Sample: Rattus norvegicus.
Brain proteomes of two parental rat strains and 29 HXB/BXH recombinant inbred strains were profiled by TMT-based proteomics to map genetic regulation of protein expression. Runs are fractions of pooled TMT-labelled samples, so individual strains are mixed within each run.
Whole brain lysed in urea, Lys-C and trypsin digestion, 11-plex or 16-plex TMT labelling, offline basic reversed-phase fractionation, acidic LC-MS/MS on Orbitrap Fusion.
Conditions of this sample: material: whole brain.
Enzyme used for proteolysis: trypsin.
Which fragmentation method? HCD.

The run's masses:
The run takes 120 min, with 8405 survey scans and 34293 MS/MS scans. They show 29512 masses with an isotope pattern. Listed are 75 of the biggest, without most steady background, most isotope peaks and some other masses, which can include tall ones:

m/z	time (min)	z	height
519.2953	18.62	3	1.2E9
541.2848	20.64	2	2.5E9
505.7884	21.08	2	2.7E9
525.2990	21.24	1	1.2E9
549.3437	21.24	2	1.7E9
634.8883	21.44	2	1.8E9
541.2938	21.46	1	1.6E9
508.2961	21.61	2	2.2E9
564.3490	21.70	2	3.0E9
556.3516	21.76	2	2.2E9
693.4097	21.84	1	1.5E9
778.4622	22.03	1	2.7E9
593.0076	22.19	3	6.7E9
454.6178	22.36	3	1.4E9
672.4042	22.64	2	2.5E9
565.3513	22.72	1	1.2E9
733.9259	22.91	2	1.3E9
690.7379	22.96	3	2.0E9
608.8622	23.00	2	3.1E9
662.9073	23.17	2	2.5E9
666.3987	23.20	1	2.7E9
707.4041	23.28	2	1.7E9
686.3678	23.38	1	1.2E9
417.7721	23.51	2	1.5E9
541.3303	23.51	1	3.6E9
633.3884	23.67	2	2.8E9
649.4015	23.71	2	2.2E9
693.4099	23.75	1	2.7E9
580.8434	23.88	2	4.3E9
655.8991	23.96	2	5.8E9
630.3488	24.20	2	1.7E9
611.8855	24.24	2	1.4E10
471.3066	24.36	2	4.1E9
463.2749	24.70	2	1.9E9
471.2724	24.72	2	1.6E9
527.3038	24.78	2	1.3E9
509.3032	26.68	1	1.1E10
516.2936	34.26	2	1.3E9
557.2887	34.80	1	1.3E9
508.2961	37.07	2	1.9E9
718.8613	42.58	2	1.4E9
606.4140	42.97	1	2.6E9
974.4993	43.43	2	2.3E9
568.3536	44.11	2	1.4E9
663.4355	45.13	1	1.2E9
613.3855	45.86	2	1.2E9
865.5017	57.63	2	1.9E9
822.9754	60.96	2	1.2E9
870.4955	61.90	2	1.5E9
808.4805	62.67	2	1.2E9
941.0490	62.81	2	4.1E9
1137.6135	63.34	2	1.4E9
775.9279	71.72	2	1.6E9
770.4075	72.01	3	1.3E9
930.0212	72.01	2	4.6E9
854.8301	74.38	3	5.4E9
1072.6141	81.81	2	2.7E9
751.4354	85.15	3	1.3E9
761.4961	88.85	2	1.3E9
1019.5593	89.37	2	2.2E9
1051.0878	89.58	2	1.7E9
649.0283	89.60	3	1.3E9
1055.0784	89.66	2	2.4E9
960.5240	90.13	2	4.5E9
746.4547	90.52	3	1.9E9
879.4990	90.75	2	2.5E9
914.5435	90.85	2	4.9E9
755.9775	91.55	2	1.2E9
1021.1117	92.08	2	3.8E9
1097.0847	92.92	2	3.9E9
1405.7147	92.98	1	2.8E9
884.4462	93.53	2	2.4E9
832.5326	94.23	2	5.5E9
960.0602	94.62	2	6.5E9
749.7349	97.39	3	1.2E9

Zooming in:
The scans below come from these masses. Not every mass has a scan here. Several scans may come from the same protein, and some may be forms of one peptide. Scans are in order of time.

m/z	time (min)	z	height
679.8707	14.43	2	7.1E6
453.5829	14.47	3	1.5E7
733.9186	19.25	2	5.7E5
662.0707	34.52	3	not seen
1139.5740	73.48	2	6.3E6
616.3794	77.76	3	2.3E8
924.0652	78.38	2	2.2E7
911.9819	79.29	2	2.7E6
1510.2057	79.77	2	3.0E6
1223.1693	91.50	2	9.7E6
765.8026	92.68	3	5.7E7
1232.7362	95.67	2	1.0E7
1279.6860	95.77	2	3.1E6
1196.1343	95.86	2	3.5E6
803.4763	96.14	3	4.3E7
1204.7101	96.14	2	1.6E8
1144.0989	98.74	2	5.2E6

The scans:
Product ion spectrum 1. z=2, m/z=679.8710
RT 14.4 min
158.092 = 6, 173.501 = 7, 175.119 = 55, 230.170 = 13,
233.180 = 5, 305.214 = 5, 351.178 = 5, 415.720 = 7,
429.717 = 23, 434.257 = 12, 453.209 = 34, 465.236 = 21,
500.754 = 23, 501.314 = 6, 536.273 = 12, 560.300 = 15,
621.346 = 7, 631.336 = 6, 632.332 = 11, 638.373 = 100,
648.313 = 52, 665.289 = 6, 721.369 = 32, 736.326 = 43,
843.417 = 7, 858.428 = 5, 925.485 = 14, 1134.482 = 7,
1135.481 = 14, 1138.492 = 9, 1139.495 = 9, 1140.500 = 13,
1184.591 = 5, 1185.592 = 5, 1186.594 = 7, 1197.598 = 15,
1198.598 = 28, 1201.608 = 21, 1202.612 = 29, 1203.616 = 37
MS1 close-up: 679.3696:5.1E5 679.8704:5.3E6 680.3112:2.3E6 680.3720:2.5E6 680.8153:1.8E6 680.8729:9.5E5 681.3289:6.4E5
Candidate sequences:
1. (+304.21)-EATDHAAALR (99%)
Source protein: Kazrin (Kazn, Q5FWS6)
Interpreted peaks: {"y1": 175.119, "y5": 501.314, "y6": 638.373, "y9": 925.485, "b1": 434.257, "b4": 721.369, "b5": 858.428, "b5++": 429.717, "b6++": 465.236, "b7++": 500.754, "b8++": 536.273, "y1-NH3": 158.092, "y6-NH3": 621.346, "int HAAA": 351.178, "cleaved tag": 305.214}

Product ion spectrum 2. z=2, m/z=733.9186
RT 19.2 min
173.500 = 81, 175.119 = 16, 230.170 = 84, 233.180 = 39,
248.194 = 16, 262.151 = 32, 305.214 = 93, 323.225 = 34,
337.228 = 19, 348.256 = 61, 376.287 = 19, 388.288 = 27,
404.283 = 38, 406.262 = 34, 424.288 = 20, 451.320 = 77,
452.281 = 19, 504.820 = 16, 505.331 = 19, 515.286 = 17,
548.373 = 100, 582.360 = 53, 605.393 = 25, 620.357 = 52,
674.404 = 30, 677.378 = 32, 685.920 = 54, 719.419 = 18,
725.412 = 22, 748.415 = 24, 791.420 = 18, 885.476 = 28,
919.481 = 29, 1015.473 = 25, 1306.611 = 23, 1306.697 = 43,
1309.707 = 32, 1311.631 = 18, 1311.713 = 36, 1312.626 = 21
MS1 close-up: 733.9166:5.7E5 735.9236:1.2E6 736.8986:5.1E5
Candidate sequences:
1. (+304.21)-TVDQHMK(+304.21) (99%)
Source protein: Glutamine-rich 1 (Qrich1, A0A8I6AW46)
Interpreted peaks: {"y1": 451.320, "y2": 582.360, "y3": 719.419, "b1": 406.262, "b2": 505.331, "b3": 620.357, "b4": 748.415, "b5": 885.476, "cleaved tag": 305.214}

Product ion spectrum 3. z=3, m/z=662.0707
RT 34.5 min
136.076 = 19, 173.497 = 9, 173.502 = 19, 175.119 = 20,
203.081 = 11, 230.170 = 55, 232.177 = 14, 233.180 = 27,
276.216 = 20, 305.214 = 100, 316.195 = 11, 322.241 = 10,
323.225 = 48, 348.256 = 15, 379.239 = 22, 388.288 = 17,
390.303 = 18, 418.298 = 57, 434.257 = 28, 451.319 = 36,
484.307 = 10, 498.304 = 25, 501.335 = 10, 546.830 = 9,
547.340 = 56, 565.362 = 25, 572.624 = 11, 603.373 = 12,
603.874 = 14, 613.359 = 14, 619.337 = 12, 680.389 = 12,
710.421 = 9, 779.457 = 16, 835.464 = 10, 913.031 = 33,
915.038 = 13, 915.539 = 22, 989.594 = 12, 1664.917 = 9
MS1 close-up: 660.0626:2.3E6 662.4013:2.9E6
Candidate sequences:
1. (+304.21)-EK(+304.21)EPIVDNK(+304.21) (99%)
Source protein: Spectrin alpha chain, erythrocytic 1 (Spta1, D4A678)
Interpreted peaks: {"y1": 451.319, "y2": 565.362, "y3": 680.389, "y4": 779.457, "y6": 989.594, "b1": 434.257, "b3++": 498.304, "b4++": 546.830, "b5++": 603.373, "b7++": 710.421, "cleaved tag": 305.214, "b5++ isotope": 603.874}

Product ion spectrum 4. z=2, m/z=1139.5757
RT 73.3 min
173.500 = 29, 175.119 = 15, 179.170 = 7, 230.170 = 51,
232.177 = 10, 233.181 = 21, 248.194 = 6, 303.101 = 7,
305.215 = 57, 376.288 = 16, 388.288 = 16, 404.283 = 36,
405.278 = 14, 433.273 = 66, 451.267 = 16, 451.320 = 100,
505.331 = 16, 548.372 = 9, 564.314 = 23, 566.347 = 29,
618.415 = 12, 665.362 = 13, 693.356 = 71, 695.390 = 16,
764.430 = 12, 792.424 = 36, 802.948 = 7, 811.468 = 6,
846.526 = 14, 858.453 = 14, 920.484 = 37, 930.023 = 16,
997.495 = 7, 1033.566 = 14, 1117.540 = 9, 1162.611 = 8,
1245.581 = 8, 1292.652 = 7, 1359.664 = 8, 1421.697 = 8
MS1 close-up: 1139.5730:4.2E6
Candidate sequences:
1. (+304.21)-QMEVQLEEEYEDK(+304.21) (99%)
Source protein: Unconventional myosin-XVIIIa (Myo18a, D3ZFD0)
Interpreted peaks: {"y1": 451.320, "y2": 566.347, "y3": 695.390, "y4": 858.453, "y7": 1245.581, "b1": 433.273, "b2": 564.314, "b3": 693.356, "b4": 792.424, "b5": 920.484, "b6": 1033.566, "b7": 1162.611, "a1": 405.278, "a3": 665.362, "a4": 764.430, "cleaved tag": 305.215}

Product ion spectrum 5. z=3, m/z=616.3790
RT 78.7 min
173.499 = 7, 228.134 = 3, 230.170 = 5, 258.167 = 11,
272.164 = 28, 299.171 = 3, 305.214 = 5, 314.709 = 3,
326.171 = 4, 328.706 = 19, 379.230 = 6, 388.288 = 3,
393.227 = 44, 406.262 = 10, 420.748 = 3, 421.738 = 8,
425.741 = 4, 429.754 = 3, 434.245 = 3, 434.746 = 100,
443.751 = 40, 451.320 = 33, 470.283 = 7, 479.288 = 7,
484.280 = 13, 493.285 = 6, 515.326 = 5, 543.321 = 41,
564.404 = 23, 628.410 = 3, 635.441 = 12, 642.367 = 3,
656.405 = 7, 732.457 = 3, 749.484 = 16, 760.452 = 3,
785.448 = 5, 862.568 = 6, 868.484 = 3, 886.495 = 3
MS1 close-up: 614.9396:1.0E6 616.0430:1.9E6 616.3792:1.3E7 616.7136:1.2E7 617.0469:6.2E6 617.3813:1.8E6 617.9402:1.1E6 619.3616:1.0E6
Candidate sequences:
1. (+304.21)-THIETVINALK(+304.21) (99%)
Source protein: AP-2 complex subunit alpha-2 (Ap2a2, P18484)
Interpreted peaks: {"y1": 451.320, "y2": 564.404, "y3": 635.441, "y4": 749.484, "y5": 862.568, "b1": 406.262, "b2": 543.321, "b2++": 272.164, "b3": 656.405, "b3++": 328.706, "b4": 785.448, "b4++": 393.227, "b5": 886.495, "b5++": 443.751, "b6++": 493.285, "b9++": 642.367, "y4-NH3": 732.457, "b5-H2O": 868.484, "b5-H2O++": 434.746, "b6-H2O++": 484.280, "a2": 515.326, "a3": 628.410, "int IN": 228.134, "int INA": 299.171, "cleaved tag": 305.214}

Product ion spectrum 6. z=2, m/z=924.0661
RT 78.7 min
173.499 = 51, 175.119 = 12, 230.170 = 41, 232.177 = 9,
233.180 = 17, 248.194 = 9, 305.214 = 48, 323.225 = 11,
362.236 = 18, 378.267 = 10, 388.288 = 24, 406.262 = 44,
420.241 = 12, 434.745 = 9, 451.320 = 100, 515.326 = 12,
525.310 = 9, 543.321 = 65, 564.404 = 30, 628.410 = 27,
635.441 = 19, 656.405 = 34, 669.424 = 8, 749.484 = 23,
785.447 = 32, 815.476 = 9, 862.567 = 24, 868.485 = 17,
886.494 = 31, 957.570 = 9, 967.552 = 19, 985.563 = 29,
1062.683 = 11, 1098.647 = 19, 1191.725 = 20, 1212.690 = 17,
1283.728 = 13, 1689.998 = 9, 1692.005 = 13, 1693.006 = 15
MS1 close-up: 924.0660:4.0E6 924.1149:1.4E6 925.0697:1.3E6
Same neutral mass as scan 5, at another charge and at about the same time. Recurring here: scan 5's b3, b4, b5, y1, y2, y3, y4 and y5.
Candidate sequences:
1. (+304.21)-THIETVINALK(+304.21) (99%)
Source protein: AP-2 complex subunit alpha-2 (Ap2a2, P18484)
Interpreted peaks: {"y1": 451.320, "y2": 564.404, "y3": 635.441, "y4": 749.484, "y5": 862.567, "y7": 1062.683, "y8": 1191.725, "b1": 406.262, "b2": 543.321, "b3": 656.405, "b4": 785.447, "b5": 886.494, "b6": 985.563, "b7": 1098.647, "b8": 1212.690, "b9": 1283.728, "b2-H2O": 525.310, "b5-H2O": 868.485, "b5-H2O++": 434.745, "b6-H2O": 967.552, "a1": 378.267, "a2": 515.326, "a3": 628.410, "a6": 957.570, "cleaved tag": 305.214}

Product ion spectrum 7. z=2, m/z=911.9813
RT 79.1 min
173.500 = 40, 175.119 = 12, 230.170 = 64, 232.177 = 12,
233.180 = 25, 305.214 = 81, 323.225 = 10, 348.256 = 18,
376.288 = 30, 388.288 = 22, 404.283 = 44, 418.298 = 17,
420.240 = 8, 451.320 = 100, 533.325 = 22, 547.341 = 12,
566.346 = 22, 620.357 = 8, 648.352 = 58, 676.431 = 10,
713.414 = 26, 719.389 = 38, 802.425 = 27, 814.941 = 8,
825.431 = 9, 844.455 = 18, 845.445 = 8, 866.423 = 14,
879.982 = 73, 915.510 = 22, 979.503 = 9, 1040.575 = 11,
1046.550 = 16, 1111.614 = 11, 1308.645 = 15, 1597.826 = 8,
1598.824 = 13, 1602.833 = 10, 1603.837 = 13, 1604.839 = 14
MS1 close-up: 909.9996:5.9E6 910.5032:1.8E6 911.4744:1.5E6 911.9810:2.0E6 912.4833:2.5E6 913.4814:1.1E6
Candidate sequences:
1. (+304.21)-VEDAM(+15.99)LMFDK(+304.21) (99%)
Source protein: Musashi RNA-binding protein 2 (Msi2, A0A8I6GG20)
Interpreted peaks: {"y1": 451.320, "y2": 566.346, "y3": 713.414, "y4": 844.455, "b1": 404.283, "b2": 533.325, "b3": 648.352, "b4": 719.389, "b5": 866.423, "b6": 979.503, "y6-CH4SO": 1040.575, "y7-CH4SO": 1111.614, "b5-CH4SO": 802.425, "b6-CH4SO": 915.510, "b7-CH4SO": 1046.550, "b9-CH4SO": 1308.645, "a1": 376.288, "a3": 620.357, "precursor-CH4SO++": 879.982, "cleaved tag": 305.214}

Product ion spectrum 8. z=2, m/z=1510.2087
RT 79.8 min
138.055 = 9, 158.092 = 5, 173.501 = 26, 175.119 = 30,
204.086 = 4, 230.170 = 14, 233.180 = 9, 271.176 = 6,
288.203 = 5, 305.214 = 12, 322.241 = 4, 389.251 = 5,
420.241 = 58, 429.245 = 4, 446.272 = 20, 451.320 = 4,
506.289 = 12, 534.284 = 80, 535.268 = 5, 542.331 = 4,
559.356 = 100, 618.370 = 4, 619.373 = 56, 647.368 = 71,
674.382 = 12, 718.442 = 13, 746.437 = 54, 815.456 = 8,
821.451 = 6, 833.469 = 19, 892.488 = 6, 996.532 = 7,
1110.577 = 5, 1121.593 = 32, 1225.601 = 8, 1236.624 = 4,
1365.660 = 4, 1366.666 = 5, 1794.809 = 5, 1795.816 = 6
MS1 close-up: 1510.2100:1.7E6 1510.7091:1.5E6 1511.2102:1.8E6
Candidate sequences:
1. (+304.21)-DNIVSYNDEGGGEEDTQAFDIGTLR (99%)
Source protein: Cadherin 10 (Cdh10, F1LR98)
Interpreted peaks: {"y1": 175.119, "y2": 288.203, "y3": 389.251, "y4": 446.272, "y5": 559.356, "y6": 674.382, "y7": 821.451, "y8": 892.488, "y10": 1121.593, "y11": 1236.624, "y12": 1365.660, "y17": 1794.809, "b1": 420.241, "b2": 534.284, "b3": 647.368, "b4": 746.437, "b5": 833.469, "b6": 996.532, "b7": 1110.577, "b8": 1225.601, "y1-NH3": 158.092, "y2-NH3": 271.176, "y4-NH3": 429.245, "y5-NH3": 542.331, "b5-H2O": 815.456, "a2": 506.289, "a3": 619.373, "a4": 718.442, "cleaved tag": 305.214, "y12 isotope": 1366.666, "y17 isotope": 1795.816}

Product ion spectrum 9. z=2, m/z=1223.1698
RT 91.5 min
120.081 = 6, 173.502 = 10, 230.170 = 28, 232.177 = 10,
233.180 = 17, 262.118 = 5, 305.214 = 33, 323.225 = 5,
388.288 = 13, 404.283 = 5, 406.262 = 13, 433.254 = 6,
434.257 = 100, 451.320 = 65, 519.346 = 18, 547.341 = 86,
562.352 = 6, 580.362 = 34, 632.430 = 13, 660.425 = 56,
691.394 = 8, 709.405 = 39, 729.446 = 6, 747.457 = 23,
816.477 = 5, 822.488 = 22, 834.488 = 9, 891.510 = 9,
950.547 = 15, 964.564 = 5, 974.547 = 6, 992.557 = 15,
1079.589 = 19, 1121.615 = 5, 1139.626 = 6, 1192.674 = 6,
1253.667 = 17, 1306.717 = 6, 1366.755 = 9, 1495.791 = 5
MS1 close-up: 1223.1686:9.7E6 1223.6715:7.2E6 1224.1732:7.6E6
Candidate sequences:
1. (+304.21)-ELISSGTFNIEQIEEK(+304.21) (99%)
Source protein: Spectrin alpha chain, erythrocytic 1 (Spta1, D4A678)
Interpreted peaks: {"y1": 451.320, "y2": 580.362, "y3": 709.405, "y4": 822.488, "y5": 950.547, "y6": 1079.589, "y7": 1192.674, "y8": 1306.717, "b1": 434.257, "b2": 547.341, "b3": 660.425, "b4": 747.457, "b5": 834.488, "b6": 891.510, "b7": 992.557, "b8": 1139.626, "b9": 1253.667, "b10": 1366.755, "b11": 1495.791, "y2-H2O": 562.352, "y3-H2O": 691.394, "b4-H2O": 729.446, "b5-H2O": 816.477, "b7-H2O": 974.547, "b8-H2O": 1121.615, "a1": 406.262, "a2": 519.346, "a3": 632.430, "a7": 964.564, "int FN": 262.118, "imm(F)": 120.081, "cleaved tag": 305.214}

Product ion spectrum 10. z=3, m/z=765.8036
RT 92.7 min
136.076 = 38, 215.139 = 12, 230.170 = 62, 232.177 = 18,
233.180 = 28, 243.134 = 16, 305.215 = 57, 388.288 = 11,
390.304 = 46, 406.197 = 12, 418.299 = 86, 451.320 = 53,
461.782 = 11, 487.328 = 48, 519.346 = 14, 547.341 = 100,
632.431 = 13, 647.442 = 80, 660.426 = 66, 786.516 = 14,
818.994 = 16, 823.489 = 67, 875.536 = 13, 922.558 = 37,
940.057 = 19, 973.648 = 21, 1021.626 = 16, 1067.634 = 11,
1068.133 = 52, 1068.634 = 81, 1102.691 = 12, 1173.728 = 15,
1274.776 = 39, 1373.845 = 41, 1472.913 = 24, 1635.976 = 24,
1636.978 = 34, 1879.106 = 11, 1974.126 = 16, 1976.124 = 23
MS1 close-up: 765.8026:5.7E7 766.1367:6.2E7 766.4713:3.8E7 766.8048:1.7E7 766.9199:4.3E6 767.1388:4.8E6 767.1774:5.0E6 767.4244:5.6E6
Candidate sequences:
1. (+304.21)-LEIYVVTAEGLRPVK(+304.21) (99%)
Source protein: Damage-specific DNA binding protein 1 (Ddb1, A0ABK0LHY0)
Interpreted peaks: {"y1": 451.320, "y3": 647.442, "y6": 973.648, "y6++": 487.328, "y7": 1102.691, "y8": 1173.728, "y9": 1274.776, "y10": 1373.845, "y11": 1472.913, "y12": 1635.976, "b1": 418.299, "b2": 547.341, "b3": 660.426, "b4": 823.489, "b5": 922.558, "b6": 1021.626, "y4-NH3": 786.516, "a1": 390.304, "a2": 519.346, "a3": 632.431, "int EI-CO": 215.139, "int EI": 243.134, "int EIY": 406.197, "imm(Y)": 136.076, "cleaved tag": 305.215, "y12 isotope": 1636.978}

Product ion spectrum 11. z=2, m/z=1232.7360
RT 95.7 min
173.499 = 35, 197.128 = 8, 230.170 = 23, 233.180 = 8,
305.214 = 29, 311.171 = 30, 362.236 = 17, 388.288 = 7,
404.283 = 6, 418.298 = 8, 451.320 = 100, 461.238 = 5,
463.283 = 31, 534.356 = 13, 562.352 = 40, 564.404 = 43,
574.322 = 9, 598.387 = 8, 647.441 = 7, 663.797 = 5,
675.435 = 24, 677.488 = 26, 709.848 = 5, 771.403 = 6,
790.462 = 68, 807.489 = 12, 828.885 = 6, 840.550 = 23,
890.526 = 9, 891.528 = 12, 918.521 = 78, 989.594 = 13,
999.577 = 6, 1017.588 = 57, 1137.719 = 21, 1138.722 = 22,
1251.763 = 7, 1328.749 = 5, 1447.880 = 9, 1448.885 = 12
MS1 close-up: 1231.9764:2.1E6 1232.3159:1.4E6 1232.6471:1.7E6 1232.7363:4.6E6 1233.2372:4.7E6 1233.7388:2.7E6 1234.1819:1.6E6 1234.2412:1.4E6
Candidate sequences:
1. (+304.21)-GTVLDQVPVNPSLYLIK(+304.21) (99%)
Source protein: Spindlin-1 (Spin1, Q4V8J7)
Interpreted peaks: {"y1": 451.320, "y2": 564.404, "y3": 677.488, "y4": 840.550, "y7": 1137.719, "y8": 1251.763, "y10": 1447.880, "b1": 362.236, "b2": 463.283, "b3": 562.352, "b4": 675.435, "b5": 790.462, "b6": 918.521, "b7": 1017.588, "b7-H2O": 999.577, "a3": 534.356, "a4": 647.441, "a6": 890.526, "a7": 989.594, "int VP": 197.128, "int PVN": 311.171, "int PSLY": 461.238, "int PSLYL": 574.322, "cleaved tag": 305.214, "y7 isotope": 1138.722, "y10 isotope": 1448.885}

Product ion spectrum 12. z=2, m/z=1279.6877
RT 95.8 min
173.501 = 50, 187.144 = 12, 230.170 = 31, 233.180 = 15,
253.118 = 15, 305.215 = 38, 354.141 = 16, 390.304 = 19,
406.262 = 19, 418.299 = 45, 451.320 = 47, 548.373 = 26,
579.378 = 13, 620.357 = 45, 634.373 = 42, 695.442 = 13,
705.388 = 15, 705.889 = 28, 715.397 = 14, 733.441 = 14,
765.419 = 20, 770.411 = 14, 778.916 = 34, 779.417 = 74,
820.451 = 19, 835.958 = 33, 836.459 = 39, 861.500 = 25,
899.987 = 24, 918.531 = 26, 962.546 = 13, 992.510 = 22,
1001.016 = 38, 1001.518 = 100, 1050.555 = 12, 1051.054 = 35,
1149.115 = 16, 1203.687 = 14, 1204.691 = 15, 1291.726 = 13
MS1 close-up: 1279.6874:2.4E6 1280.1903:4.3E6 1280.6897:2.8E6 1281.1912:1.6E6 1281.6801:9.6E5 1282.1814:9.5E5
Candidate sequences:
1. (+304.21)-LSDLQTQLSHEIQSDVLTIN (90%)
Source protein: DNA-directed RNA polymerase II subunit RPB3 (Polr2c, A0A8I6G683)
Interpreted peaks: {"b1": 418.299, "b3": 620.357, "b4": 733.441, "b5": 861.500, "b6": 962.546, "b8": 1203.687, "b11++": 778.916, "b10-H2O++": 705.388, "a1": 390.304, "int SHE": 354.141, "cleaved tag": 305.215, "b8 isotope": 1204.691}

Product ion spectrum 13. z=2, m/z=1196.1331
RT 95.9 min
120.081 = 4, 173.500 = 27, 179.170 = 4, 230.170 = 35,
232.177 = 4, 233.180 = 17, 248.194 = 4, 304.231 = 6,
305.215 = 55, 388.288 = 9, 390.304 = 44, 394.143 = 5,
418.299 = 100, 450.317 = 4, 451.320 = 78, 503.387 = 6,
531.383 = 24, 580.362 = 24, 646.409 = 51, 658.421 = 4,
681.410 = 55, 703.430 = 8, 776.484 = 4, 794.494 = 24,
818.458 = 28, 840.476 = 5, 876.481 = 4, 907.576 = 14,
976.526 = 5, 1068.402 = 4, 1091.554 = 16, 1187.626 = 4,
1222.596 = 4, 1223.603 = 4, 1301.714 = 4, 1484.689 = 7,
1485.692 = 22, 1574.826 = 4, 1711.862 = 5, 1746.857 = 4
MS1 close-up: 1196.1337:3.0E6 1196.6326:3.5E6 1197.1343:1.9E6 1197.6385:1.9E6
Candidate sequences:
1. (+304.21)-IIDGDGTDMFDIITEK(+304.21) (99%)
Source protein: Cadherin 10 (Cdh10, F1LR98)
Interpreted peaks: {"y1": 451.320, "y2": 580.362, "y3": 681.410, "y4": 794.494, "y5": 907.576, "b1": 418.299, "b2": 531.383, "b3": 646.409, "b4": 703.430, "b5": 818.458, "b7": 976.526, "b8": 1091.554, "b9": 1222.596, "b11": 1484.689, "y4-H2O": 776.484, "a1": 390.304, "a2": 503.387, "precursor-NH3++": 1187.626, "int DMF": 394.143, "imm(F)": 120.081, "cleaved tag": 305.215, "b9 isotope": 1223.603}

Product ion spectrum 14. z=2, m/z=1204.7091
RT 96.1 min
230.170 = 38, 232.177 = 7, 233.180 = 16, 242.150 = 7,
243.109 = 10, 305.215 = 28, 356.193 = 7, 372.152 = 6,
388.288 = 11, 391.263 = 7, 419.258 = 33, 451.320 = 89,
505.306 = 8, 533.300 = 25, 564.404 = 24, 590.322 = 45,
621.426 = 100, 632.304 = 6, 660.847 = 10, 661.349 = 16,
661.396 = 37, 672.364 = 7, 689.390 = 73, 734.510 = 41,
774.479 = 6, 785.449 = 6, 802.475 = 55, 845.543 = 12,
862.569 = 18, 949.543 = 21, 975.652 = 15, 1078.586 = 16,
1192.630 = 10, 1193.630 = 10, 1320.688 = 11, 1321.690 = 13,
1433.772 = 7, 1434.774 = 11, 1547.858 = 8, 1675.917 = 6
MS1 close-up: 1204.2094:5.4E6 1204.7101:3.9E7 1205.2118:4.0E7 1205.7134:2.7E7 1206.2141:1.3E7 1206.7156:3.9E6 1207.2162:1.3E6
Candidate sequences:
1. (+304.21)-NNGVLFENQLLQIGLK(+304.21) (99%)
Source protein: AP-2 complex subunit alpha-2 (Ap2a2, P18484)
Interpreted peaks: {"y1": 451.320, "y2": 564.404, "y3": 621.426, "y4": 734.510, "y5": 862.569, "y6": 975.652, "b1": 419.258, "b2": 533.300, "b3": 590.322, "b4": 689.390, "b5": 802.475, "b6": 949.543, "b7": 1078.586, "b8": 1192.630, "b9": 1320.688, "b10": 1433.772, "y5-NH3": 845.543, "b4-NH3": 672.364, "b5-NH3": 785.449, "a1": 391.263, "a2": 505.306, "a4": 661.396, "a5": 774.479, "int QL": 242.150, "int NQ": 243.109, "int NQL": 356.193, "int ENQ": 372.152, "cleaved tag": 305.215, "b8 isotope": 1193.630, "b9 isotope": 1321.690, "b10 isotope": 1434.774}

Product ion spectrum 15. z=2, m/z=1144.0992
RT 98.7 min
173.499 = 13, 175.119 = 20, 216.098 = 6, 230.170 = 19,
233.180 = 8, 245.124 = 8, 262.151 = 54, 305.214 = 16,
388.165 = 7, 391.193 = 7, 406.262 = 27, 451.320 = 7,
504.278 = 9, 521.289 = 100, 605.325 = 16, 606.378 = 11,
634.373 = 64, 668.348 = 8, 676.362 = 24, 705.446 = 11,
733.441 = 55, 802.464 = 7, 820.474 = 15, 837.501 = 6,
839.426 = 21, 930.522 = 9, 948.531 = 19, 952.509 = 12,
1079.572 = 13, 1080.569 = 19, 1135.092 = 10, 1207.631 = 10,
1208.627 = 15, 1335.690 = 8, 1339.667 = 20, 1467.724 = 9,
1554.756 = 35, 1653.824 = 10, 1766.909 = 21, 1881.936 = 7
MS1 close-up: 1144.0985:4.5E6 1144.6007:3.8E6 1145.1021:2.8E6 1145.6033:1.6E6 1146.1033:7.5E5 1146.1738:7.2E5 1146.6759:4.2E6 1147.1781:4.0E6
Candidate sequences:
1. (+304.21)-TDLVSQMQQLYATLESR (99%)
Source protein: Kazrin (Kazn, Q5FWS6)
Interpreted peaks: {"y1": 175.119, "y2": 262.151, "y3": 391.193, "y4": 504.278, "y5": 605.325, "y6": 676.362, "y7": 839.426, "y8": 952.509, "y9": 1080.569, "y10": 1208.627, "y11": 1339.667, "y12": 1467.724, "y13": 1554.756, "y14": 1653.824, "y15": 1766.909, "y16": 1881.936, "b1": 406.262, "b2": 521.289, "b3": 634.373, "b4": 733.441, "b5": 820.474, "b6": 948.531, "b7": 1079.572, "b8": 1207.631, "b9": 1335.690, "y2-NH3": 245.124, "b5-H2O": 802.464, "b6-H2O": 930.522, "a3": 606.378, "a4": 705.446, "precursor-H2O++": 1135.092, "int SQ": 216.098, "int QMQ": 388.165, "cleaved tag": 305.214}

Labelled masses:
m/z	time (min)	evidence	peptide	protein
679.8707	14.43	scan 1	(+304.21)-EATDHAAALR	Kazn
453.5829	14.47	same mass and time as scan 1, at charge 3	(+304.21)-EATDHAAALR	Kazn
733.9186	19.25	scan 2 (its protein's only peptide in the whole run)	(+304.21)-TVDQHMK(+304.21)	Qrich1 (rests on one peptide)
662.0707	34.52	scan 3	(+304.21)-EK(+304.21)EPIVDNK(+304.21)	Spta1
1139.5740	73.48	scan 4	(+304.21)-QMEVQLEEEYEDK(+304.21)	Myo18a
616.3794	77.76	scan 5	(+304.21)-THIETVINALK(+304.21)	Ap2a2
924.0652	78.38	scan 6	(+304.21)-THIETVINALK(+304.21)	Ap2a2
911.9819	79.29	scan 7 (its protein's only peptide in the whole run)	(+304.21)-VEDAM(+15.99)LMFDK(+304.21)	Msi2 (rests on one peptide)
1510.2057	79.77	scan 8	(+304.21)-DNIVSYNDEGGGEEDTQAFDIGTLR	Cdh10
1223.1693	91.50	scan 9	(+304.21)-ELISSGTFNIEQIEEK(+304.21)	Spta1
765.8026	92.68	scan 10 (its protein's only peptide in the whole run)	(+304.21)-LEIYVVTAEGLRPVK(+304.21)	Ddb1 (rests on one peptide)
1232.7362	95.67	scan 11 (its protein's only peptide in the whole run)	(+304.21)-GTVLDQVPVNPSLYLIK(+304.21)	Spin1 (rests on one peptide)
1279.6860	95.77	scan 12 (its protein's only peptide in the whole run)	(+304.21)-LSDLQTQLSHEIQSDVLTIN	Polr2c (rests on one peptide)
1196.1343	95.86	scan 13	(+304.21)-IIDGDGTDMFDIITEK(+304.21)	Cdh10
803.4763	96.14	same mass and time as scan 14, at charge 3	(+304.21)-NNGVLFENQLLQIGLK(+304.21)	Ap2a2
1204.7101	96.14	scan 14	(+304.21)-NNGVLFENQLLQIGLK(+304.21)	Ap2a2
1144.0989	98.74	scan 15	(+304.21)-TDLVSQMQQLYATLESR	Kazn

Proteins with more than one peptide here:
- Scans 1 and 15: 2 peptides of Kazrin (Kazn, Q5FWS6). These scans cover residues 158-174 and 219-228 of its 780 residues.
- Scans 3 and 9: 2 peptides of Spectrin alpha chain, erythrocytic 1 (Spta1, D4A678). These scans cover residues 915-923 and 1670-1685 of its 2415 residues.
- Scans 5, 6 and 14: 2 peptides of AP-2 complex subunit alpha-2 (Ap2a2, P18484). These scans cover residues 367-377 and 712-727 of its 938 residues.
- Scans 8 and 13: 2 peptides of Cadherin 10 (Cdh10, F1LR98). These scans cover residues 308-323 and 650-674 of its 786 residues.